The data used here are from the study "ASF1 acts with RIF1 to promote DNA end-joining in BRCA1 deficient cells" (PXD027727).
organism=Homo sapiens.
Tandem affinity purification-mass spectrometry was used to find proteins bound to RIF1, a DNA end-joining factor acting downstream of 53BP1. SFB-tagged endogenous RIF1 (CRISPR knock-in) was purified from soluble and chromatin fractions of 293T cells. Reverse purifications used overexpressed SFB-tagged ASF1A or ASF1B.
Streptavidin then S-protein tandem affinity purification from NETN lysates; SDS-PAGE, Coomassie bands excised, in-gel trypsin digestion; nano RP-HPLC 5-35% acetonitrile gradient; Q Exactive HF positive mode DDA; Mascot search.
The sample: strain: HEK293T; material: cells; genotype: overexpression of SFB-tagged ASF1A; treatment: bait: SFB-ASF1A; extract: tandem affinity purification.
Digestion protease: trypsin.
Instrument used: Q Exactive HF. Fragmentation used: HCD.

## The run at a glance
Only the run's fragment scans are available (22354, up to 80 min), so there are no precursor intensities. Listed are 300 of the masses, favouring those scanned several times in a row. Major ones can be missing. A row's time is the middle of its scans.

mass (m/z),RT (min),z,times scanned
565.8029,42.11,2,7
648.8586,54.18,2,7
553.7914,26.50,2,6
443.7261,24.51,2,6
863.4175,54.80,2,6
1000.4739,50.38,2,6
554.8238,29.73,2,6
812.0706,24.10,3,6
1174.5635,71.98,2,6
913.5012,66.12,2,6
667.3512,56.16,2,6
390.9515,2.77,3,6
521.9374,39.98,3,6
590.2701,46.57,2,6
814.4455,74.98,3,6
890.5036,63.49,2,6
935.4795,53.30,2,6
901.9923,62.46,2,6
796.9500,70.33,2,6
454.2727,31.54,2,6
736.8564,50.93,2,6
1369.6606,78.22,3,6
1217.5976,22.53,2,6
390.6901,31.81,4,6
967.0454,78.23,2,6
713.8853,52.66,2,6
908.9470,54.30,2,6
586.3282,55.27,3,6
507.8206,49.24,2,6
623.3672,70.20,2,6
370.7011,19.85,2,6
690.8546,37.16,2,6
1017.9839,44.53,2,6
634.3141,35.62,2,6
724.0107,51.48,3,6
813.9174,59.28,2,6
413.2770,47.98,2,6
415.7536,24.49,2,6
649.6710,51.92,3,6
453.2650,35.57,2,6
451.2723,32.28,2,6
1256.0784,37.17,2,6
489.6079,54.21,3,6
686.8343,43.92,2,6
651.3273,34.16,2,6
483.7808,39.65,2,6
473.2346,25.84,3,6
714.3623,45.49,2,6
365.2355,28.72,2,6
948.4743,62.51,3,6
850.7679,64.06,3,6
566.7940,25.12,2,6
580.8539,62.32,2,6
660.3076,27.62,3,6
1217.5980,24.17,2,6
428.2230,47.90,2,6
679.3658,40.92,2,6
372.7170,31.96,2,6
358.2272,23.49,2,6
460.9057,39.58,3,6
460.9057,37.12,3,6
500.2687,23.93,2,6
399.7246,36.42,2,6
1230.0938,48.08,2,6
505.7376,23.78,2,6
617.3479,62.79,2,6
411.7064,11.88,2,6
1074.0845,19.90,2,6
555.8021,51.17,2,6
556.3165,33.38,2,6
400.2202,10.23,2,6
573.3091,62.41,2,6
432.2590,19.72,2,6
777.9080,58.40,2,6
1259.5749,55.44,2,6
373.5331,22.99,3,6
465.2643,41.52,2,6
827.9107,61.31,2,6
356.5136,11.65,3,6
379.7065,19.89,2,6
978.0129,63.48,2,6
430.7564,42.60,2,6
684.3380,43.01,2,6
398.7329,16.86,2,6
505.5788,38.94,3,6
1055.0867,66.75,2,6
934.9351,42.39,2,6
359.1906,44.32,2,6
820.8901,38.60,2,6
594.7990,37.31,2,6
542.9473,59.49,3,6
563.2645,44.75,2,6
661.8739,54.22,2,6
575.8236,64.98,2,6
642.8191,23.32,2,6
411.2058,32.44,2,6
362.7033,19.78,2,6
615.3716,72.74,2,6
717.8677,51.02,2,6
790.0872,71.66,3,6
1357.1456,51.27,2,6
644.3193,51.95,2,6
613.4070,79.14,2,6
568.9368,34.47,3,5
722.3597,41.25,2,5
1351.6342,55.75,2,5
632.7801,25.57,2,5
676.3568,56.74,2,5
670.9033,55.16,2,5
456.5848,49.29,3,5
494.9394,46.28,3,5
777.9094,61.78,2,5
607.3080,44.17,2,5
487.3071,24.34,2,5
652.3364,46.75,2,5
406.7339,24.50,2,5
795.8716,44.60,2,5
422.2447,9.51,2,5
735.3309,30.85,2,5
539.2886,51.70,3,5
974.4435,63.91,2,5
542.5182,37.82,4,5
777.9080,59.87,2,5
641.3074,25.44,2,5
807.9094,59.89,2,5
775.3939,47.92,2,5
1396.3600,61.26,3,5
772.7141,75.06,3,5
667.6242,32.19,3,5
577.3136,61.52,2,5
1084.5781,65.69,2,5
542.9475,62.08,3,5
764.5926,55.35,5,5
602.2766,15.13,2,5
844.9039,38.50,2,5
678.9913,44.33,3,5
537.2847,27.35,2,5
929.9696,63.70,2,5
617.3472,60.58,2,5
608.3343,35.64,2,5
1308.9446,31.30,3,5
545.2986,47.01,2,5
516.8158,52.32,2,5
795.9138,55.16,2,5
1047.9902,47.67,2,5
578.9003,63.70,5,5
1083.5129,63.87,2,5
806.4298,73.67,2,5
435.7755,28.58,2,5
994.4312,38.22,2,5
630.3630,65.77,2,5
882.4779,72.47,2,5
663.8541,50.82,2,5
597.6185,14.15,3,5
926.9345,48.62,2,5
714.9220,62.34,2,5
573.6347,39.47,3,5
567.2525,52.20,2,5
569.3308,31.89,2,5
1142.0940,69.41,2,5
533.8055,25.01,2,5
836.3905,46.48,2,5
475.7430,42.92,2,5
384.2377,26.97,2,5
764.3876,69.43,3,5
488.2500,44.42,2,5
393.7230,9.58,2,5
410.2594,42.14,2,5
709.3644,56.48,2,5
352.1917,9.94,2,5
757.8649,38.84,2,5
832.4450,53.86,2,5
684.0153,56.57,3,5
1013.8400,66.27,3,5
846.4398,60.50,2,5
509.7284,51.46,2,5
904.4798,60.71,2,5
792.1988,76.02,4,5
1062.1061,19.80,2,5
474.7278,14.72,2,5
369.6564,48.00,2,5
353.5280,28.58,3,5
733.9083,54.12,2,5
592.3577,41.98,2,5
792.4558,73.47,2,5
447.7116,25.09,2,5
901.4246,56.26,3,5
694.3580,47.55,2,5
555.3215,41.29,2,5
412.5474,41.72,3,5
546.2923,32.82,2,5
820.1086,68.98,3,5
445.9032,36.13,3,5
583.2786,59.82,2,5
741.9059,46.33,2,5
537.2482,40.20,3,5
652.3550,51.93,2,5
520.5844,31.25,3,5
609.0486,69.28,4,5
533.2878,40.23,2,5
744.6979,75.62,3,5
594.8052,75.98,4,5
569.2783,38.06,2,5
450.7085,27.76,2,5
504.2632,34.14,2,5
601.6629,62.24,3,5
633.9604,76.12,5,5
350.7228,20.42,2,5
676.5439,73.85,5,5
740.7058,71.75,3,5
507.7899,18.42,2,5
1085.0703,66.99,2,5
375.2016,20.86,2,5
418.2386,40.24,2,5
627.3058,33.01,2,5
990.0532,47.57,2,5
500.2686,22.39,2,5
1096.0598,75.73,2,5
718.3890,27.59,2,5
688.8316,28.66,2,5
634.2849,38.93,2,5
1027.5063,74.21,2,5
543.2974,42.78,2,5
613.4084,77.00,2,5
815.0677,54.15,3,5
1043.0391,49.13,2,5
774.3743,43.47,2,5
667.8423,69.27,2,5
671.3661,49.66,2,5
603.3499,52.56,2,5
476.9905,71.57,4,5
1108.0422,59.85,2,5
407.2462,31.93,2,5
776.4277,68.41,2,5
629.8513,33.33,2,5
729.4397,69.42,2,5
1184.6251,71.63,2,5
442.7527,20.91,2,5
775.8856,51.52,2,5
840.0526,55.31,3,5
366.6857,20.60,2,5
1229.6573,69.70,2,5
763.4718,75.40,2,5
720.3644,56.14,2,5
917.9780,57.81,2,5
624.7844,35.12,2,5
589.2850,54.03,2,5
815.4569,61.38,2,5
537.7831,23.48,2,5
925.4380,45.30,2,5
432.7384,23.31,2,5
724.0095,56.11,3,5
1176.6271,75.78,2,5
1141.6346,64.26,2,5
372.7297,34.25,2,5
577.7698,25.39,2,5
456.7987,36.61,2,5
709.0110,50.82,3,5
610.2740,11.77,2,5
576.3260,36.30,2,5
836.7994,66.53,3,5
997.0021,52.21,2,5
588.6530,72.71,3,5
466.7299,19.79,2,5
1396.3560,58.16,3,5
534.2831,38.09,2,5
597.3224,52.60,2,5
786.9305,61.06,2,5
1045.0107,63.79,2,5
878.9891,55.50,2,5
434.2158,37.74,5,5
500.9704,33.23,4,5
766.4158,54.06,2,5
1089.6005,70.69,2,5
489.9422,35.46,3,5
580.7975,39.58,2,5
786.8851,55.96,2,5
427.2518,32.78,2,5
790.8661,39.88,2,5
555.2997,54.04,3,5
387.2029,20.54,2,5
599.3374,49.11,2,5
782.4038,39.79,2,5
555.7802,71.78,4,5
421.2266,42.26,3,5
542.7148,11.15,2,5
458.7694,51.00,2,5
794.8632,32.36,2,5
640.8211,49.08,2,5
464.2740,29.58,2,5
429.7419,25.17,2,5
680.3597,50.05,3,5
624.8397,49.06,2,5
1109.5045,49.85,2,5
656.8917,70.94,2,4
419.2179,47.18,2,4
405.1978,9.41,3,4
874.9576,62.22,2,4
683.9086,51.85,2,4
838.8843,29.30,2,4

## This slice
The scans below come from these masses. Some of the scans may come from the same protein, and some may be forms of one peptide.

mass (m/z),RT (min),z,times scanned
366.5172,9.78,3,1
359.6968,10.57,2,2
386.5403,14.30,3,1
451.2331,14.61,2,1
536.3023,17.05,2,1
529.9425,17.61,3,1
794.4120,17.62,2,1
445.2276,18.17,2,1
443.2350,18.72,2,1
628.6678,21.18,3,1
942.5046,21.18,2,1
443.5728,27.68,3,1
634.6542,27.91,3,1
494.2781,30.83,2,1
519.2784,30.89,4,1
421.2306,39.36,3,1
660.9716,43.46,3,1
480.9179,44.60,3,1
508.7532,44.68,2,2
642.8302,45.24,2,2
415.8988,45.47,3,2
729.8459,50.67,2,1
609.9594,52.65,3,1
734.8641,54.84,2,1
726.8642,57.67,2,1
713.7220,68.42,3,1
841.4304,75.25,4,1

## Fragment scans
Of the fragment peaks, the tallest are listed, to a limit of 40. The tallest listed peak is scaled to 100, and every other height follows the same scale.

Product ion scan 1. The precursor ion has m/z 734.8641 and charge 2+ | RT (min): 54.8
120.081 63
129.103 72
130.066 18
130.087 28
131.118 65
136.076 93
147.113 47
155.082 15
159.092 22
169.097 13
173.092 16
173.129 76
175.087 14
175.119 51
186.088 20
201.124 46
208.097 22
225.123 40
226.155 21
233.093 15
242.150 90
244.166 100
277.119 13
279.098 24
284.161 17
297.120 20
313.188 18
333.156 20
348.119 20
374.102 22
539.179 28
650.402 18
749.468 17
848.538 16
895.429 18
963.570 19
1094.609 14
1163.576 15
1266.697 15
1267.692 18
Likeliest peptide: LQANFFEM(+15.99)DIPK, probability 90%
From: Protein argonaute-2 (AGO2, Q9UKV8)
Fragment assignments:
120.081 63 immonium F
129.103 72 y1-18
130.066 18 none
130.087 28 y1-17
131.118 65 none
136.076 93 none
147.113 47 y1
155.082 15 none
159.092 22 none
169.097 13 none
173.092 16 none
173.129 76 none
175.087 14 none
175.119 51 none
186.088 20 none
201.124 46 none
208.097 22 none
225.123 40 b2-17
226.155 21 y2-18
233.093 15 none
242.150 90 b2
244.166 100 y2
277.119 13 none
279.098 24 none
284.161 17 none
297.120 20 none
313.188 18 b3
333.156 20 internal-ANF
348.119 20 none
374.102 22 none
539.179 28 internal-FEM(+15.99)D
650.402 18 none
749.468 17 none
848.538 16 none
895.429 18 y7
963.570 19 none
1094.609 14 none
1163.576 15 y10-64
1266.697 15 none
1267.692 18 none
Further peaks fit a co-eluting peptide: TVTAMDVVYALKR/2 at m/z 733.91, with 175.12 y1; 201.12 b2; 650.40 y5; 749.47 y6; 848.54 y7; 963.57 y8; 1094.61 y9; 1266.70 y11

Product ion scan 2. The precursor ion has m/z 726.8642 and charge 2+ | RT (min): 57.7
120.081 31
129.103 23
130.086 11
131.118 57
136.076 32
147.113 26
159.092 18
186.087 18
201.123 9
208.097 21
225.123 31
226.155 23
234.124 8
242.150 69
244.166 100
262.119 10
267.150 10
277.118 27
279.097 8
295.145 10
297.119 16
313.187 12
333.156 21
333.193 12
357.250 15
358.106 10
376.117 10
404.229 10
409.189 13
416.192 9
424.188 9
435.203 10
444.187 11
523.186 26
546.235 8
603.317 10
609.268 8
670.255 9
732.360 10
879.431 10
Relative to scan 1, this peptide measures about 16.00 Da lighter. Shared peaks include that scan's b2, b3, y1 and y2. Shifted by that mass: that scan's y7 to 879.43.
Likeliest peptide: LQANFFEMDIPK, probability 99%
From: Protein argonaute-2 (AGO2, Q9UKV8)
Fragment assignments:
120.081 31 immonium F
129.103 23 y1-18
130.086 11 y1-17
131.118 57 none
136.076 32 none
147.113 26 y1
159.092 18 none
186.087 18 internal-AN
201.123 9 none
208.097 21 none
225.123 31 b2-17
226.155 23 y2-18
234.124 8 internal-NF-28
242.150 69 b2
244.166 100 y2
262.119 10 internal-NF
267.150 10 internal-FF-28
277.118 27 internal-FE
279.097 8 none
295.145 10 internal-FF
297.119 16 none
313.187 12 b3
333.156 21 internal-ANF
333.193 12 none
357.250 15 y3
358.106 10 internal-EMD-18
376.117 10 internal-EMD
404.229 10 none
409.189 13 internal-NFF
416.192 9 none
424.188 9 internal-FFE
435.203 10 none
444.187 11 none
523.186 26 internal-FEMD
546.235 8 none
603.317 10 y5
609.268 8 none
670.255 9 none
732.360 10 y6
879.431 10 y7

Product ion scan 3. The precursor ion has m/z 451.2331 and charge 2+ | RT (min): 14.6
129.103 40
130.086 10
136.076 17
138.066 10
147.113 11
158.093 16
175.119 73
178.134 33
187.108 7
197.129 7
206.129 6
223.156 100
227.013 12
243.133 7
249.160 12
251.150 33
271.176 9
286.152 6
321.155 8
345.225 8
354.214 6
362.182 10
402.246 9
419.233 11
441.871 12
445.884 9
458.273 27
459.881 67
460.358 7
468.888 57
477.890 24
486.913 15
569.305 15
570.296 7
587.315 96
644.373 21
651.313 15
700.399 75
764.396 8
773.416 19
Likeliest peptide: HIESM(+15.99)IR, probability 98%
From: DNA replication licensing factor MCM2 (MCM2, P49736) (or a close relative)
Fragment assignments:
129.103 40 none
130.086 10 none
136.076 17 none
138.066 10 none
147.113 11 none
158.093 16 y1-17
175.119 73 y1
178.134 33 none
187.108 7 none
197.129 7 none
206.129 6 none
223.156 100 a2
227.013 12 none
243.133 7 none
249.160 12 none
251.150 33 b2
271.176 9 y2-17
286.152 6 none
321.155 8 none
345.225 8 none
354.214 6 none
362.182 10 b3-18
402.246 9 none
419.233 11 prec-64^2
441.871 12 none
445.884 9 none
458.273 27 y4-64
459.881 67 none
460.358 7 none
468.888 57 none
477.890 24 none
486.913 15 none
569.305 15 none
570.296 7 none
587.315 96 y5-64
644.373 21 none
651.313 15 y5
700.399 75 y6-64
764.396 8 y6
773.416 19 none

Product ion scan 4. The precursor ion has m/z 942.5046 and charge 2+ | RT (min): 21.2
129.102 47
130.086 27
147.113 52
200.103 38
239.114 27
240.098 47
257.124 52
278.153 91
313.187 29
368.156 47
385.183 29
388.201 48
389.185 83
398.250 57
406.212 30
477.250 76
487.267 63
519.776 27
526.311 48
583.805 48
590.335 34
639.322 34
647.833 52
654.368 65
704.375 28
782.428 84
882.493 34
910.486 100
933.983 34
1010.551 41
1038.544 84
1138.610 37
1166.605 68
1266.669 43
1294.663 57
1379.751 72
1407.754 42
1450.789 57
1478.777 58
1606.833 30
Likeliest peptide: RLQQQQQQQQLAQMK, probability 99%
From: GRB10-interacting GYF protein 2 (GIGYF2, Q6Y7W6)
Fragment assignments:
129.102 47 y1-18
130.086 27 y1-17
147.113 52 y1
200.103 38 internal-AQ
239.114 27 none
240.098 47 none
257.124 52 internal-QQ
278.153 91 y2
313.187 29 internal-QLA
368.156 47 none
385.183 29 internal-QQQ
388.201 48 y3-18
389.185 83 y3-17
398.250 57 b3
406.212 30 y3
477.250 76 y4
487.267 63 none
519.776 27 b8^2
526.311 48 b4
583.805 48 b9^2
590.335 34 y5
639.322 34 b10-17^2
647.833 52 b10^2
654.368 65 b5
704.375 28 b11^2
782.428 84 b6
882.493 34 a7
910.486 100 b7
933.983 34 prec-17^2
1010.551 41 a8
1038.544 84 b8
1138.610 37 a9
1166.605 68 b9
1266.669 43 a10
1294.663 57 b10
1379.751 72 a11
1407.754 42 b11
1450.789 57 a12
1478.777 58 b12
1606.833 30 b13

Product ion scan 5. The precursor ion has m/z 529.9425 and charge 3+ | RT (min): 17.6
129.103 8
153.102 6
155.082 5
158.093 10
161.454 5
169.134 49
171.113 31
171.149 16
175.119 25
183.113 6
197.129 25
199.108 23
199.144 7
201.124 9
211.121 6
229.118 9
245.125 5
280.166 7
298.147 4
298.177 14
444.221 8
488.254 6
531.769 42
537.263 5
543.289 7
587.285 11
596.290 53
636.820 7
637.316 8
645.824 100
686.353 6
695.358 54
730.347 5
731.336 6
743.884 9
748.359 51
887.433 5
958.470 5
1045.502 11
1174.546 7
Likeliest peptide: TPVVESARPNSTSSR, probability 99%
From: Autism susceptibility gene 2 protein (AUTS2, Q8WXX7)
Fragment assignments:
129.103 8 none
153.102 6 none
155.082 5 none
158.093 10 y1-17
161.454 5 none
169.134 49 internal-PV-28
171.113 31 a2
171.149 16 internal-VV-28
175.119 25 y1
183.113 6 none
197.129 25 internal-PV
199.108 23 b2
199.144 7 internal-VV
201.124 9 internal-VE-28
211.121 6 none
229.118 9 internal-VE
245.125 5 y2-17
280.166 7 b3-18
298.147 4 none
298.177 14 b3
444.221 8 y8-17^2
488.254 6 y9^2
531.769 42 y10^2
537.263 5 y5
543.289 7 none
587.285 11 y11-18^2
596.290 53 y11^2
636.820 7 y12-18^2
637.316 8 y12-17^2
645.824 100 y12^2
686.353 6 y13-18^2
695.358 54 y13^2
730.347 5 y7-18
731.336 6 y7-17
743.884 9 y14^2
748.359 51 y7
887.433 5 y8-17
958.470 5 y9-17
1045.502 11 y10-17
1174.546 7 y11-17

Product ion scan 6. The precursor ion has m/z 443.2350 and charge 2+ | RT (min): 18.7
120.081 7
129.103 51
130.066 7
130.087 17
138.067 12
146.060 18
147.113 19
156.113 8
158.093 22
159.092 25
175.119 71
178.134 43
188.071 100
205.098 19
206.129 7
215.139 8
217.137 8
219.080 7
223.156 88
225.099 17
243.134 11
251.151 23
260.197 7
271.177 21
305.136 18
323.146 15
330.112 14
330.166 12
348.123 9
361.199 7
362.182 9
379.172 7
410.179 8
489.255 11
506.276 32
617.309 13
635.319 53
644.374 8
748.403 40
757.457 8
Relative to scan 3, the neutral mass is about 16.00 Da lighter. The peaks in common include that scan's b2 and y1. Moved by the same mass: that scan's y5 to 635.32, y6 to 748.40.
Likeliest peptide: HIESMIR, probability 98%
From: DNA replication licensing factor MCM2 (MCM2, P49736) (or a close relative)
Fragment assignments:
120.081 7 none
129.103 51 none
130.066 7 none
130.087 17 none
138.067 12 none
146.060 18 none
147.113 19 none
156.113 8 none
158.093 22 y1-17
159.092 25 none
175.119 71 y1
178.134 43 none
188.071 100 none
205.098 19 none
206.129 7 none
215.139 8 internal-IE-28
217.137 8 none
219.080 7 internal-SM
223.156 88 a2
225.099 17 none
243.134 11 internal-IE
251.151 23 b2
260.197 7 none
271.177 21 y2-17
305.136 18 none
323.146 15 none
330.112 14 internal-ESM-18
330.166 12 internal-IES
348.123 9 internal-ESM
361.199 7 none
362.182 9 b3-18
379.172 7 none
410.179 8 none
489.255 11 none
506.276 32 y4
617.309 13 y5-18
635.319 53 y5
644.374 8 none
748.403 40 y6
757.457 8 none

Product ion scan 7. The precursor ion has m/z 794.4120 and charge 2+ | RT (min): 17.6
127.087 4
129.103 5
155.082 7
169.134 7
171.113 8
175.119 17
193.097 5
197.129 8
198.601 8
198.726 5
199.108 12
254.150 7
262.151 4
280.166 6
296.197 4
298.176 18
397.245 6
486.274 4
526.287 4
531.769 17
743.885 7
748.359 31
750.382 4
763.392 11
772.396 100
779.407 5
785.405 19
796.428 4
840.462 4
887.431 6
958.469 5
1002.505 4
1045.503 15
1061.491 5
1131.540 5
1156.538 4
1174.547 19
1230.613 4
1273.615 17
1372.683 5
The same neutral mass as scan 5, at another charge and at about the same time. Shared peaks include scan 5's b2, b3, y1, y7, y10^2 and y14^2.
Likeliest peptide: TPVVESARPNSTSSR, probability 99%
From: Autism susceptibility gene 2 protein (AUTS2, Q8WXX7)
Fragment assignments:
127.087 4 none
129.103 5 none
155.082 7 none
169.134 7 internal-PV-28
171.113 8 a2
175.119 17 y1
193.097 5 none
197.129 8 internal-PV
198.601 8 none
198.726 5 none
199.108 12 b2
254.150 7 none
262.151 4 y2
280.166 6 b3-18
296.197 4 internal-PVV
298.176 18 b3
397.245 6 b4
486.274 4 none
526.287 4 b5
531.769 17 y10^2
743.885 7 y14^2
748.359 31 y7
750.382 4 none
763.392 11 none
772.396 100 none
779.407 5 none
785.405 19 prec-18^2
796.428 4 none
840.462 4 b8
887.431 6 y8-17
958.469 5 y9-17
1002.505 4 none
1045.503 15 y10-17
1061.491 5 none
1131.540 5 none
1156.538 4 none
1174.547 19 y11-17
1230.613 4 none
1273.615 17 y12-17
1372.683 5 y13-17

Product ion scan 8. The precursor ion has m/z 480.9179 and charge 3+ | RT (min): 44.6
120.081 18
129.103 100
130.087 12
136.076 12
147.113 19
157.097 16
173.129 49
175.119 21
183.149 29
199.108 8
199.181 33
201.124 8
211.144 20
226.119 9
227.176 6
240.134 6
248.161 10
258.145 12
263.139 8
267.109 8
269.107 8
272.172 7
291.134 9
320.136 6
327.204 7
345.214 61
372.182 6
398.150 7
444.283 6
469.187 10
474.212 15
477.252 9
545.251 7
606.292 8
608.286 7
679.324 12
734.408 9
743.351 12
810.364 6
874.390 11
Likeliest peptide: GVSIPLMHEAMQK, probability 99%
From: GRB10-interacting GYF protein 2 (GIGYF2, Q6Y7W6)
Fragment assignments:
120.081 18 none
129.103 100 a2
130.087 12 y1-17
136.076 12 none
147.113 19 y1
157.097 16 b2
173.129 49 none
175.119 21 none
183.149 29 none
199.108 8 none
199.181 33 none
201.124 8 none
211.144 20 none
226.119 9 b3-18
227.176 6 none
240.134 6 none
248.161 10 none
258.145 12 y2-17
263.139 8 none
267.109 8 none
269.107 8 none
272.172 7 none
291.134 9 none
320.136 6 none
327.204 7 none
345.214 61 none
372.182 6 y6^2
398.150 7 internal-MHE
444.283 6 none
469.187 10 internal-MHEA
474.212 15 none
477.252 9 y4
545.251 7 none
606.292 8 y5
608.286 7 internal-PLMHE
679.324 12 internal-PLMHEA
734.408 9 none
743.351 12 y6
810.364 6 none
874.390 11 y7

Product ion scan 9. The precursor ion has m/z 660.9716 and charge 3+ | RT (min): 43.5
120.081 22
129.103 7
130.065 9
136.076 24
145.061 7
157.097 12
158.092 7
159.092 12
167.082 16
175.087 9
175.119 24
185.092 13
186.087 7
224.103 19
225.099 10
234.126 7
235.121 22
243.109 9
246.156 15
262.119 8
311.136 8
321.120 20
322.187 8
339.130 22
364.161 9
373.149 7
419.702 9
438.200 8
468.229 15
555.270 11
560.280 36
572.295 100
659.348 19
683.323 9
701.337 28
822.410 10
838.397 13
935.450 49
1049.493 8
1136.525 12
Likeliest peptide: DGPSVQNFSNPHEPWNR, probability 90%
From: Autism susceptibility gene 2 protein (AUTS2, Q8WXX7)
Fragment assignments:
120.081 22 immonium F
129.103 7 none
130.065 9 none
136.076 24 none
145.061 7 a2
157.097 12 internal-PS-28
158.092 7 y1-17
159.092 12 immonium W
167.082 16 internal-PS-18
175.087 9 none
175.119 24 y1
185.092 13 internal-PS
186.087 7 none
224.103 19 none
225.099 10 none
234.126 7 internal-NF-28
235.121 22 internal-PH
243.109 9 internal-QN
246.156 15 none
262.119 8 internal-NF
311.136 8 none
321.120 20 none
322.187 8 none
339.130 22 b4-18
364.161 9 internal-PHE
373.149 7 none
419.702 9 y6^2
438.200 8 b5-18
468.229 15 y7^2
555.270 11 y4-17
560.280 36 none
572.295 100 y4
659.348 19 none
683.323 9 y5-18
701.337 28 y5
822.410 10 none
838.397 13 y6
935.450 49 y7
1049.493 8 y8
1136.525 12 y9

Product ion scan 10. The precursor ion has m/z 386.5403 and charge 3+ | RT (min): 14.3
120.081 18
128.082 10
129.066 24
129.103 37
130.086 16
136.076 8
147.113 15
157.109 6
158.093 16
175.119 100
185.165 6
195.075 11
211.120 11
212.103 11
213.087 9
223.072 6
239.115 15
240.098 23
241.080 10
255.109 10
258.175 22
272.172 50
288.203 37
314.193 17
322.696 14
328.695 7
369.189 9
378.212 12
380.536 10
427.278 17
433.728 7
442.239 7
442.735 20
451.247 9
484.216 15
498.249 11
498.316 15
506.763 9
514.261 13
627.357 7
Likeliest peptide: QQQEEALRR, probability 99%
From: GRB10-interacting GYF protein 2 (GIGYF2, Q6Y7W6)
Fragment assignments:
120.081 18 none
128.082 10 none
129.066 24 none
129.103 37 none
130.086 16 none
136.076 8 none
147.113 15 none
157.109 6 y1-18
158.093 16 y1-17
175.119 100 y1
185.165 6 none
195.075 11 none
211.120 11 none
212.103 11 none
213.087 9 none
223.072 6 none
239.115 15 b2-18
240.098 23 b2-17
241.080 10 none
255.109 10 none
258.175 22 y4^2
272.172 50 none
288.203 37 none
314.193 17 y2-17
322.696 14 y5^2
328.695 7 none
369.189 9 none
378.212 12 y6-18^2
380.536 10 prec-18^3
427.278 17 y3-17
433.728 7 none
442.239 7 y7-18^2
442.735 20 y7-17^2
451.247 9 y7^2
484.216 15 none
498.249 11 none
498.316 15 y4-17
506.763 9 y8-17^2
514.261 13 none
627.357 7 y5-17

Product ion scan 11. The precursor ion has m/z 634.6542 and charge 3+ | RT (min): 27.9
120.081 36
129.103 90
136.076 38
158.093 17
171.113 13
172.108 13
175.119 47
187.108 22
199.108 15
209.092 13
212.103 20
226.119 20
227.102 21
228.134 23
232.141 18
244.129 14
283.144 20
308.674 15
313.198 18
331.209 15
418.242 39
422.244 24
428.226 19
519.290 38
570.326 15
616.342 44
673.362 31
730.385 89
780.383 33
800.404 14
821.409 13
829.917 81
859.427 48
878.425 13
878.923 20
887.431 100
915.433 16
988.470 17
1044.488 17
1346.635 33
Likeliest peptide: KDVGRPNFEEGGPTSVGR, probability 99%
From: GRB10-interacting GYF protein 2 (GIGYF2, Q6Y7W6)
Fragment assignments:
120.081 36 immonium F
129.103 90 none
136.076 38 none
158.093 17 y1-17
171.113 13 internal-PT-28
172.108 13 none
175.119 47 y1
187.108 22 internal-SV
199.108 15 internal-PT
209.092 13 none
212.103 20 internal-PN
226.119 20 b2-18
227.102 21 b2-17
228.134 23 none
232.141 18 y2
244.129 14 b2
283.144 20 none
308.674 15 y6^2
313.198 18 y3-18
331.209 15 y3
418.242 39 y4
422.244 24 none
428.226 19 internal-DVGR
519.290 38 y5
570.326 15 none
616.342 44 y6
673.362 31 y7
730.385 89 y8
780.383 33 y15^2
800.404 14 none
821.409 13 y16-17^2
829.917 81 y16^2
859.427 48 y9
878.425 13 y17-18^2
878.923 20 y17-17^2
887.431 100 y17^2
915.433 16 none
988.470 17 y10
1044.488 17 none
1346.635 33 y13

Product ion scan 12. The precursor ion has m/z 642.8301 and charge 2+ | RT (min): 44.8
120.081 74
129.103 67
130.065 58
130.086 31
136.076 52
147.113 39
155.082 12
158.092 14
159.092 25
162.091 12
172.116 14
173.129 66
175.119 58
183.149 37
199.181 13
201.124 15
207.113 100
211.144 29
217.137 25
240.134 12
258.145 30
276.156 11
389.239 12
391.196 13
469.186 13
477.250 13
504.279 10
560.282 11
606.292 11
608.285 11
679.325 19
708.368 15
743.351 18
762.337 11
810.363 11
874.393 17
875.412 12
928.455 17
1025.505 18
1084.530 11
Compared with scan 8, the neutral mass is about 156.09 Da lighter. Shared peaks include scan 8's y1, y4, y5, y6 and y7.
Likeliest peptide: SIPLMHEAMQK, probability 99%
From: GRB10-interacting GYF protein 2 (GIGYF2, Q6Y7W6)
Fragment assignments:
120.081 74 none
129.103 67 y1-18
130.065 58 none
130.086 31 y1-17
136.076 52 none
147.113 39 y1
155.082 12 none
158.092 14 none
159.092 25 none
162.091 12 none
172.116 14 none
173.129 66 a2
175.119 58 none
183.149 37 none
199.181 13 none
201.124 15 b2
207.113 100 none
211.144 29 none
217.137 25 none
240.134 12 none
258.145 30 y2-17
276.156 11 none
389.239 12 none
391.196 13 none
469.186 13 internal-MHEA
477.250 13 y4
504.279 10 none
560.282 11 none
606.292 11 y5
608.285 11 internal-PLMHE
679.325 19 internal-PLMHEA
708.368 15 none
743.351 18 y6
762.337 11 none
810.363 11 none
874.393 17 y7
875.412 12 none
928.455 17 none
1025.505 18 none
1084.530 11 y9

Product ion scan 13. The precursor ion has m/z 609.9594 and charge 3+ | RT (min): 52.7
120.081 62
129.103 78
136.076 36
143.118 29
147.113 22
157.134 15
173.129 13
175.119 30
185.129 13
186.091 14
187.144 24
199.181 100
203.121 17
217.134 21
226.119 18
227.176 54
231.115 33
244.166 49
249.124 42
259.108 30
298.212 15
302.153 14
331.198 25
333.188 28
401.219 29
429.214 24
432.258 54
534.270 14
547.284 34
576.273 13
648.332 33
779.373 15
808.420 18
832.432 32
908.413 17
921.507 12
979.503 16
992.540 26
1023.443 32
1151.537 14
Likeliest peptide: EFGIMVKDEMTDVTGR, probability 99%
From: Protein argonaute-2 (AGO2, Q9UKV8)
Fragment assignments:
120.081 62 immonium F
129.103 78 none
136.076 36 none
143.118 29 none
147.113 22 none
157.134 15 none
173.129 13 none
175.119 30 y1
185.129 13 none
186.091 14 none
187.144 24 none
199.181 100 none
203.121 17 none
217.134 21 none
226.119 18 none
227.176 54 none
231.115 33 none
244.166 49 none
249.124 42 a2
259.108 30 b2-18
298.212 15 none
302.153 14 internal-GIM
331.198 25 none
333.188 28 y3
401.219 29 internal-GIMV
429.214 24 b4-18
432.258 54 y4
534.270 14 none
547.284 34 y5
576.273 13 y10^2
648.332 33 y6
779.373 15 y7
808.420 18 none
832.432 32 none
908.413 17 y8
921.507 12 none
979.503 16 none
992.540 26 none
1023.443 32 y9
1151.537 14 y10
Further peaks fit a co-eluting peptide: LLALNSLYSPK/2 at m/z 609.86, with 147.11 y1; 227.18 b2; 244.17 y2; 298.21 b3; 331.20 y3; 808.42 y7; 921.51 y8; 992.54 y9

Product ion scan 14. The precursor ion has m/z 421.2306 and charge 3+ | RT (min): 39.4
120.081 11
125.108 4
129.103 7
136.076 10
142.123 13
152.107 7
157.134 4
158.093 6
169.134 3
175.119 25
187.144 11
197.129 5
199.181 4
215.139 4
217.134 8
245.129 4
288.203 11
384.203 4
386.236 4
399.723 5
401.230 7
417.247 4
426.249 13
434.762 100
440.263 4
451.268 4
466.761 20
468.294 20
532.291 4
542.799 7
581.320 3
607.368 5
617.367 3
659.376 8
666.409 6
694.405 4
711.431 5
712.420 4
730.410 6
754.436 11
Likeliest peptide: LTDPFRPM(+15.99)LR, probability 99%
From: Autism susceptibility gene 2 protein (AUTS2, Q8WXX7)
Fragment assignments:
120.081 11 immonium F
125.108 4 none
129.103 7 none
136.076 10 none
142.123 13 none
152.107 7 none
157.134 4 none
158.093 6 y1-17
169.134 3 none
175.119 25 y1
187.144 11 a2
197.129 5 b2-18
199.181 4 none
215.139 4 b2
217.134 8 none
245.129 4 none
288.203 11 y2
384.203 4 none
386.236 4 none
399.723 5 none
401.230 7 internal-PFR
417.247 4 none
426.249 13 none
434.762 100 y7-64^2
440.263 4 none
451.268 4 none
466.761 20 y7^2
468.294 20 y4-64
532.291 4 y4
542.799 7 none
581.320 3 none
607.368 5 none
617.367 3 none
659.376 8 none
666.409 6 none
694.405 4 none
711.431 5 none
712.420 4 none
730.410 6 none
754.436 11 none

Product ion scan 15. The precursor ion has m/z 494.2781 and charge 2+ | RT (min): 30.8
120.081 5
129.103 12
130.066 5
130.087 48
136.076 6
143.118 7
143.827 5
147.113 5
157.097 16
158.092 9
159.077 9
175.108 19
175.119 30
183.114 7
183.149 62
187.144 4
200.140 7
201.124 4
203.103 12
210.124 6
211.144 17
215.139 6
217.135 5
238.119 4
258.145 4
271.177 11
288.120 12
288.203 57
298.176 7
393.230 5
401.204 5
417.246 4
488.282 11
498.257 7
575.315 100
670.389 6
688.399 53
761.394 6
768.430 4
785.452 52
Likeliest peptide: TTPLSAEIR, probability 99%
From: Autism susceptibility gene 2 protein (AUTS2, Q8WXX7)
Fragment assignments:
120.081 5 none
129.103 12 none
130.066 5 none
130.087 48 none
136.076 6 none
143.118 7 none
143.827 5 none
147.113 5 none
157.097 16 none
158.092 9 y1-17
159.077 9 internal-SA
175.108 19 a2
175.119 30 y1
183.114 7 internal-LS-18
183.149 62 internal-PL-28
187.144 4 none
200.140 7 none
201.124 4 internal-LS
203.103 12 b2
210.124 6 none
211.144 17 internal-PL
215.139 6 none
217.135 5 none
238.119 4 none
258.145 4 none
271.177 11 y2-17
288.120 12 internal-SAE
288.203 57 y2
298.176 7 internal-PLS
393.230 5 y7^2
401.204 5 internal-LSAE
417.246 4 y3
488.282 11 y4
498.257 7 internal-PLSAE
575.315 100 y5
670.389 6 y6-18
688.399 53 y6
761.394 6 none
768.430 4 y7-17
785.452 52 y7

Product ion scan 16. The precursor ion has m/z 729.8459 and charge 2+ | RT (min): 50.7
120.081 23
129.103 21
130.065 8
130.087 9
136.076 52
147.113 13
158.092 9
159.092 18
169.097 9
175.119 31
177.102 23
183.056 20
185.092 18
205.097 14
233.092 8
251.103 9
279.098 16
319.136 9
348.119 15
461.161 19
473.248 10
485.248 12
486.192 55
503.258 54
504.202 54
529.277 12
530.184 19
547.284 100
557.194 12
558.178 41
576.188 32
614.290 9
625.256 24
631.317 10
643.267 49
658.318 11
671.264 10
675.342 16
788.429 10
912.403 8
Likeliest peptide: unknown

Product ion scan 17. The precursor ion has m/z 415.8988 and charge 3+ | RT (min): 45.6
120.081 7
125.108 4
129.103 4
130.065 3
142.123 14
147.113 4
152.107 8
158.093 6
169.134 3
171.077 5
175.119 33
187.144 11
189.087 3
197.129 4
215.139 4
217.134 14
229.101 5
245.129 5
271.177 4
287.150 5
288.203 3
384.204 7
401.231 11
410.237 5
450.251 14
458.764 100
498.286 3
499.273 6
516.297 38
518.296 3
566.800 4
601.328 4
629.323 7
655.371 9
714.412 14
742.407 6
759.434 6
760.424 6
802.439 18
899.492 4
Relative to scan 14, this peptide measures about 16.00 Da lighter. Recurring here: that scan's b2, y1 and y2. Shifted by that mass, divided by the ion's charge: scan 14's y4 to 516.30, y7^2 to 458.76.
Likeliest peptide: LTDPFRPMLR, probability 99%
From: Autism susceptibility gene 2 protein (AUTS2, Q8WXX7)
Fragment assignments:
120.081 7 immonium F
125.108 4 none
129.103 4 none
130.065 3 none
142.123 14 none
147.113 4 none
152.107 8 none
158.093 6 y1-17
169.134 3 none
171.077 5 none
175.119 33 y1
187.144 11 a2
189.087 3 none
197.129 4 b2-18
215.139 4 b2
217.134 14 internal-PF-28
229.101 5 internal-PM
245.129 5 internal-PF
271.177 4 y2-17
287.150 5 none
288.203 3 y2
384.204 7 none
401.231 11 y3-18
410.237 5 y6^2
450.251 14 y7-17^2
458.764 100 y7^2
498.286 3 y4-18
499.273 6 y4-17
516.297 38 y4
518.296 3 none
566.800 4 y9^2
601.328 4 none
629.323 7 internal-PFRPM
655.371 9 y5-17
714.412 14 none
742.407 6 internal-PFRPML
759.434 6 none
760.424 6 none
802.439 18 y6-17
899.492 4 y7-17

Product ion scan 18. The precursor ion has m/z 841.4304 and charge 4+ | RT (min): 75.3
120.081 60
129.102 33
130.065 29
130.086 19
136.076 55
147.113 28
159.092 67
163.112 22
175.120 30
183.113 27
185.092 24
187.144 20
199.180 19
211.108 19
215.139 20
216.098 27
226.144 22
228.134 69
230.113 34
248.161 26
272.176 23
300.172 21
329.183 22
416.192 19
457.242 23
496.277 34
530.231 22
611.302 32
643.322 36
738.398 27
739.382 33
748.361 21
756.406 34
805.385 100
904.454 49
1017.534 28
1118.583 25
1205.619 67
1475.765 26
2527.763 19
Likeliest peptide: no confident match

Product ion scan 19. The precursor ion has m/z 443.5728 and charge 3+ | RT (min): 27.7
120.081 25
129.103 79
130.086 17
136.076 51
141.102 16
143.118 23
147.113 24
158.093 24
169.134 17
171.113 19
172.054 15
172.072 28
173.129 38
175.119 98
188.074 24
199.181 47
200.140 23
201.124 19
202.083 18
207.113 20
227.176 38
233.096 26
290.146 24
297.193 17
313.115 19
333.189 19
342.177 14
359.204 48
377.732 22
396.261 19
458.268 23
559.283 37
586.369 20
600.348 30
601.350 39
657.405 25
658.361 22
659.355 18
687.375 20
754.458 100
Likeliest peptide: MENSLPAKVPSR, probability 99%
From: GRB10-interacting GYF protein 2 (GIGYF2, Q6Y7W6)
Fragment assignments:
120.081 25 none
129.103 79 none
130.086 17 none
136.076 51 none
141.102 16 none
143.118 23 none
147.113 24 none
158.093 24 y1-17
169.134 17 none
171.113 19 none
172.054 15 none
172.072 28 none
173.129 38 none
175.119 98 y1
188.074 24 none
199.181 47 none
200.140 23 none
201.124 19 none
202.083 18 none
207.113 20 none
227.176 38 none
233.096 26 a2
290.146 24 none
297.193 17 internal-PAK
313.115 19 none
333.189 19 none
342.177 14 y3-17
359.204 48 y3
377.732 22 y7^2
396.261 19 internal-PAKV
458.268 23 y4
559.283 37 none
586.369 20 y5
600.348 30 none
601.350 39 none
657.405 25 y6
658.361 22 none
659.355 18 none
687.375 20 none
754.458 100 y7

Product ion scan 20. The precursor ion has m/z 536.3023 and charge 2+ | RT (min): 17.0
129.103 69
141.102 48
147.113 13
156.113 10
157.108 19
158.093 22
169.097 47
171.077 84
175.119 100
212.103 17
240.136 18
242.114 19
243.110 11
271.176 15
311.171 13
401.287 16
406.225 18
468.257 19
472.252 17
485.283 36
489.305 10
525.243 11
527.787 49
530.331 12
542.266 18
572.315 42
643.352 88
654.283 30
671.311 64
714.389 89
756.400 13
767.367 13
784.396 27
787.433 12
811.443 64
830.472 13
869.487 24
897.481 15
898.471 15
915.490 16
Likeliest peptide: RQQEEILR, probability 99%
From: GRB10-interacting GYF protein 2 (GIGYF2, Q6Y7W6)
Fragment assignments:
129.103 69 none
141.102 48 none
147.113 13 none
156.113 10 none
157.108 19 y1-18
158.093 22 y1-17
169.097 47 none
171.077 84 none
175.119 100 y1
212.103 17 none
240.136 18 none
242.114 19 none
243.110 11 none
271.176 15 y2-17
311.171 13 none
401.287 16 y3
406.225 18 none
468.257 19 none
472.252 17 none
485.283 36 none
489.305 10 none
525.243 11 b4-17
527.787 49 prec-17^2
530.331 12 y4
542.266 18 b4
572.315 42 none
643.352 88 none
654.283 30 b5-17
671.311 64 b5
714.389 89 none
756.400 13 a6
767.367 13 b6-17
784.396 27 b6
787.433 12 y6
811.443 64 none
830.472 13 none
869.487 24 a7
897.481 15 b7
898.471 15 y7-17
915.490 16 y7

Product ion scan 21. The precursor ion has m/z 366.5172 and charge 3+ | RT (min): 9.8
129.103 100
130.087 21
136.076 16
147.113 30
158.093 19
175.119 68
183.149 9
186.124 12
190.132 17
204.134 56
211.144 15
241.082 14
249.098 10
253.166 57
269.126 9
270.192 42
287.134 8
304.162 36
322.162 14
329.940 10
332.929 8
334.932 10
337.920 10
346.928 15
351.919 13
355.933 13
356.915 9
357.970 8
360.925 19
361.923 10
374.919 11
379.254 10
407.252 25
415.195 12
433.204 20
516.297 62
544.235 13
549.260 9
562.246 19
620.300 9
Likeliest peptide: LRHEEEER, probability 99%
From: GRB10-interacting GYF protein 2 (GIGYF2, Q6Y7W6)
Fragment assignments:
129.103 100 none
130.087 21 none
136.076 16 none
147.113 30 none
158.093 19 y1-17
175.119 68 y1
183.149 9 none
186.124 12 none
190.132 17 none
204.134 56 none
211.144 15 none
241.082 14 none
249.098 10 none
253.166 57 b2-17
269.126 9 none
270.192 42 b2
287.134 8 y2-17
304.162 36 y2
322.162 14 none
329.940 10 none
332.929 8 none
334.932 10 none
337.920 10 none
346.928 15 none
351.919 13 none
355.933 13 none
356.915 9 none
357.970 8 none
360.925 19 none
361.923 10 none
374.919 11 none
379.254 10 a3
407.252 25 b3
415.195 12 y3-18
433.204 20 y3
516.297 62 none
544.235 13 y4-18
549.260 9 none
562.246 19 y4
620.300 9 none

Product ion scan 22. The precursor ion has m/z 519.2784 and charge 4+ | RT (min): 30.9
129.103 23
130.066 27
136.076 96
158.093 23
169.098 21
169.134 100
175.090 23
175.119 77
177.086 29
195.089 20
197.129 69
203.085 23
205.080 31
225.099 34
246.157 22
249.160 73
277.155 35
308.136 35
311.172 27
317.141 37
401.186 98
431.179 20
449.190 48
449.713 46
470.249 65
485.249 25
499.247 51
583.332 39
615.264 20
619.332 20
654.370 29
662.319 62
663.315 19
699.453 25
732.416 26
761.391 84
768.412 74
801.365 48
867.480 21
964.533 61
Likeliest peptide: HSSHPSPAPVLPVNALGHTR, probability 99%
From: Autism susceptibility gene 2 protein (AUTS2, Q8WXX7)
Fragment assignments:
129.103 23 none
130.066 27 none
136.076 96 none
158.093 23 y1-17
169.098 21 internal-PA
169.134 100 internal-PV-28
175.090 23 none
175.119 77 y1
177.086 29 none
195.089 20 internal-GH
197.129 69 internal-PV
203.085 23 none
205.080 31 none
225.099 34 b2
246.157 22 none
249.160 73 none
277.155 35 none
308.136 35 b6-18^2
311.172 27 internal-PVN
317.141 37 b6^2
401.186 98 b8^2
431.179 20 b4-18
449.190 48 b4
449.713 46 b9^2
470.249 65 y4
485.249 25 none
499.247 51 b10^2
583.332 39 y5
615.264 20 b6-18
619.332 20 none
654.370 29 y6
662.319 62 none
663.315 19 none
699.453 25 none
732.416 26 none
761.391 84 none
768.412 74 y7
801.365 48 b8
867.480 21 y8
964.533 61 y9

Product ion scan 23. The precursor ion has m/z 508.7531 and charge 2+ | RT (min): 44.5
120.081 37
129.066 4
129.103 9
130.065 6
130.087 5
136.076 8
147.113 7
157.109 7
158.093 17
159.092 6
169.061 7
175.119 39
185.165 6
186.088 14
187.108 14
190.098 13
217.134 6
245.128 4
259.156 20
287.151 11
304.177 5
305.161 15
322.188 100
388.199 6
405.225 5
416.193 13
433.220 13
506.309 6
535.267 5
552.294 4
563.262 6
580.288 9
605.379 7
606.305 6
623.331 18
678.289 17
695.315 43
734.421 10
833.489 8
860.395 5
Likeliest peptide: RFEFDFR, probability 99%
From: GRB10-interacting GYF protein 2 (GIGYF2, Q6Y7W6)
Fragment assignments:
120.081 37 immonium F
129.066 4 none
129.103 9 none
130.065 6 none
130.087 5 none
136.076 8 none
147.113 7 none
157.109 7 y1-18
158.093 17 y1-17
159.092 6 none
169.061 7 none
175.119 39 y1
185.165 6 none
186.088 14 none
187.108 14 none
190.098 13 none
217.134 6 none
245.128 4 none
259.156 20 none
287.151 11 b2-17
304.177 5 b2
305.161 15 y2-17
322.188 100 y2
388.199 6 none
405.225 5 a3
416.193 13 b3-17
433.220 13 b3
506.309 6 none
535.267 5 none
552.294 4 a4
563.262 6 b4-17
580.288 9 b4
605.379 7 none
606.305 6 none
623.331 18 none
678.289 17 b5-17
695.315 43 b5
734.421 10 none
833.489 8 none
860.395 5 y6

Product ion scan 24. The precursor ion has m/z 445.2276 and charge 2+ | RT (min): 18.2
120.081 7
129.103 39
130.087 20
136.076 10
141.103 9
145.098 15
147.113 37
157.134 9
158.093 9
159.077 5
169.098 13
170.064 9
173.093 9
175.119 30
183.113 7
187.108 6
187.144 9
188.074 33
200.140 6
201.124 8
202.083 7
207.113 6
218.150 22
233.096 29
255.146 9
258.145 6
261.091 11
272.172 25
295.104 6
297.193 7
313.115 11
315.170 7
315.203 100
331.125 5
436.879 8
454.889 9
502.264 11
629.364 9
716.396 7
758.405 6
Compared with scan 19, the neutral mass is about 439.26 Da lighter. Moved by the same mass: that scan's y5 to 147.11 (y1 here), y6 to 218.15 (y2 here), y7 to 315.20 (y3 here).
Likeliest peptide: MENSLPAK, probability 99%
From: GRB10-interacting GYF protein 2 (GIGYF2, Q6Y7W6)
Fragment assignments:
120.081 7 none
129.103 39 y1-18
130.087 20 y1-17
136.076 10 none
141.103 9 internal-PA-28
145.098 15 none
147.113 37 y1
157.134 9 none
158.093 9 none
159.077 5 none
169.098 13 internal-PA
170.064 9 none
173.093 9 none
175.119 30 none
183.113 7 none
187.108 6 none
187.144 9 none
188.074 33 none
200.140 6 y2-18
201.124 8 y2-17
202.083 7 internal-NS
207.113 6 none
218.150 22 y2
233.096 29 a2
255.146 9 none
258.145 6 none
261.091 11 b2
272.172 25 none
295.104 6 none
297.193 7 y3-18
313.115 11 internal-ENS-18
315.170 7 internal-NSL
315.203 100 y3
331.125 5 internal-ENS
436.879 8 none
454.889 9 none
502.264 11 none
629.364 9 y6
716.396 7 none
758.405 6 y7

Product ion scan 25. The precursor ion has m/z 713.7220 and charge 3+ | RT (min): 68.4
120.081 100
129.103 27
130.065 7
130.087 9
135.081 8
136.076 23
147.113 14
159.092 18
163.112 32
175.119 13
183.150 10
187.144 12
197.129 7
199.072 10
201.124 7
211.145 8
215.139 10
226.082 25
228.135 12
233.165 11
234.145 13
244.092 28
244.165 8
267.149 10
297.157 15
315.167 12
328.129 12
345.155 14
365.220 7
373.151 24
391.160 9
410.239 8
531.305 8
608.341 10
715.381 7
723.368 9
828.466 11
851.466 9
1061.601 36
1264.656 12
Likeliest peptide: ENFFLGGVTLPLKDFNLSK, probability 90%
From: Phosphatidylinositol 4-phosphate 3-kinase C2 domain-containing subunit alpha (PIK3C2A, O00443)
Fragment assignments:
120.081 100 immonium F
129.103 27 y1-18
130.065 7 none
130.087 9 y1-17
135.081 8 none
136.076 23 none
147.113 14 y1
159.092 18 none
163.112 32 none
175.119 13 none
183.150 10 internal-LP-28
187.144 12 internal-TL-28
197.129 7 internal-TL-18
199.072 10 none
201.124 7 internal-VT
211.145 8 internal-LP
215.139 10 internal-TL
226.082 25 b2-18
228.135 12 internal-NL
233.165 11 none
234.145 13 y2
244.092 28 b2
244.165 8 none
267.149 10 none
297.157 15 internal-NLS-18
315.167 12 internal-NLS
328.129 12 none
345.155 14 none
365.220 7 none
373.151 24 b3-18
391.160 9 b3
410.239 8 none
531.305 8 y9^2
608.341 10 y5
715.381 7 internal-PLKDFN
723.368 9 y6
828.466 11 none
851.466 9 y7
1061.601 36 y9
1264.656 12 none

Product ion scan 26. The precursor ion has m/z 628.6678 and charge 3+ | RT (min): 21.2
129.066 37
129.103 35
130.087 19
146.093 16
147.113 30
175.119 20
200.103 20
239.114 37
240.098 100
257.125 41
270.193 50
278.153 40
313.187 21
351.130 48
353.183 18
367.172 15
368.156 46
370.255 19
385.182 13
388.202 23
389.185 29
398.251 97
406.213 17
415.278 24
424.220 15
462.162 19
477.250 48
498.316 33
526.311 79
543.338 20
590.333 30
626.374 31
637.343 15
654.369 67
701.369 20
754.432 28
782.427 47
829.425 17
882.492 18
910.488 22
Same neutral mass as scan 4, at another charge and at about the same time. Recurring here: scan 4's b5, b6, b7, y1, y2, y3, y4 and y5.
Likeliest peptide: RLQQQQQQQQLAQMK, probability 99%
From: GRB10-interacting GYF protein 2 (GIGYF2, Q6Y7W6)
Fragment assignments:
129.066 37 none
129.103 35 y1-18
130.087 19 y1-17
146.093 16 none
147.113 30 y1
175.119 20 none
200.103 20 internal-AQ
239.114 37 none
240.098 100 none
257.125 41 internal-QQ
270.193 50 b2
278.153 40 y2
313.187 21 internal-QLA
351.130 48 none
353.183 18 none
367.172 15 none
368.156 46 none
370.255 19 a3
385.182 13 internal-QQQ
388.202 23 y3-18
389.185 29 y3-17
398.251 97 b3
406.213 17 y3
415.278 24 none
424.220 15 none
462.162 19 none
477.250 48 y4
498.316 33 a4
526.311 79 b4
543.338 20 none
590.333 30 y5
626.374 31 a5
637.343 15 b5-17
654.369 67 b5
701.369 20 y6-17
754.432 28 a6
782.427 47 b6
829.425 17 y7-17
882.492 18 a7
910.488 22 b7

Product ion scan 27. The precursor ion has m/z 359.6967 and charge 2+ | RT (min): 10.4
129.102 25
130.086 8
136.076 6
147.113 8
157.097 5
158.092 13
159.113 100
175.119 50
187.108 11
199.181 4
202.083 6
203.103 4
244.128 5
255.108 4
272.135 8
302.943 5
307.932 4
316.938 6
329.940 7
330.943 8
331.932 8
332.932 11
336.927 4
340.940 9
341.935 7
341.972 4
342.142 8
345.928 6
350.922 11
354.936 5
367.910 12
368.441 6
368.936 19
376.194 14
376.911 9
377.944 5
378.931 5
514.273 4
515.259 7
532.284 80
Likeliest peptide: SVGVSNR, probability 90%
From: GRB10-interacting GYF protein 2 (GIGYF2, Q6Y7W6)
Fragment assignments:
129.102 25 internal-VG-28
130.086 8 none
136.076 6 none
147.113 8 none
157.097 5 internal-VG
158.092 13 y1-17
159.113 100 a2
175.119 50 y1
187.108 11 b2
199.181 4 none
202.083 6 internal-SN
203.103 4 none
244.128 5 b3
255.108 4 none
272.135 8 y2-17
302.943 5 none
307.932 4 none
316.938 6 none
329.940 7 none
330.943 8 none
331.932 8 none
332.932 11 none
336.927 4 none
340.940 9 none
341.935 7 none
341.972 4 none
342.142 8 none
345.928 6 none
350.922 11 none
354.936 5 none
367.910 12 none
368.441 6 none
368.936 19 none
376.194 14 y3
376.911 9 none
377.944 5 none
378.931 5 none
514.273 4 y5-18
515.259 7 y5-17
532.284 80 y5

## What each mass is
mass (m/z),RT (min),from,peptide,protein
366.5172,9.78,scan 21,LRHEEEER,GIGYF2
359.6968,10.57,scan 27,SVGVSNR,GIGYF2
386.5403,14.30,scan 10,QQQEEALRR,GIGYF2
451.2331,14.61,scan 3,HIESM(+15.99)IR,MCM2 (or a close relative)
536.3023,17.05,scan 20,RQQEEILR,GIGYF2
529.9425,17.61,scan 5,TPVVESARPNSTSSR,AUTS2
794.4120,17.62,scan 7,TPVVESARPNSTSSR,AUTS2
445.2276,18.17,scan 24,MENSLPAK,GIGYF2
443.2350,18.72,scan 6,HIESMIR,MCM2 (or a close relative)
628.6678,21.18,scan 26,RLQQQQQQQQLAQMK,GIGYF2
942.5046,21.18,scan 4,RLQQQQQQQQLAQMK,GIGYF2
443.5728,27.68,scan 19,MENSLPAKVPSR,GIGYF2
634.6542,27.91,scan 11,KDVGRPNFEEGGPTSVGR,GIGYF2
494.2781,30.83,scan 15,TTPLSAEIR,AUTS2
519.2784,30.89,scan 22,HSSHPSPAPVLPVNALGHTR,AUTS2
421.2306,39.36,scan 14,LTDPFRPM(+15.99)LR,AUTS2
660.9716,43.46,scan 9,DGPSVQNFSNPHEPWNR,AUTS2
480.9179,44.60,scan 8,GVSIPLMHEAMQK,GIGYF2
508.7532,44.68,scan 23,RFEFDFR,GIGYF2
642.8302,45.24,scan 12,SIPLMHEAMQK,GIGYF2
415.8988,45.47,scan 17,LTDPFRPMLR,AUTS2
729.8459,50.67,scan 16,unknown,-
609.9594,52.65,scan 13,EFGIMVKDEMTDVTGR,AGO2
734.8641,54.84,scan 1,LQANFFEM(+15.99)DIPK,AGO2
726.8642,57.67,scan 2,LQANFFEMDIPK,AGO2
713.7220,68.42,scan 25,ENFFLGGVTLPLKDFNLSK,PIK3C2A
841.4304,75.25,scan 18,unknown,-

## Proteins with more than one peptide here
- Scans 1, 2 and 13: 2 peptides of Protein argonaute-2 (AGO2, Q9UKV8). These scans cover residues 40-51 and 396-411 of its 859 residues.
- Scans 4, 8, 10, 11, 12, 19, 20, 21, 23, 24, 26 and 27: 11 peptides of GRB10-interacting GYF protein 2 (GIGYF2, Q6Y7W6). These scans cover residues 175-192, 254-260, 414-425, 523-535, 763-770, 814-822, 875-882, 908-922 and 1104-1110 of its 1299 residues.
- Scans 5, 7, 9, 14, 15, 17 and 22: 5 peptides of Autism susceptibility gene 2 protein (AUTS2, Q8WXX7). These scans cover residues 635-644, 779-795, 851-870, 946-960 and 1237-1245 of its 1259 residues.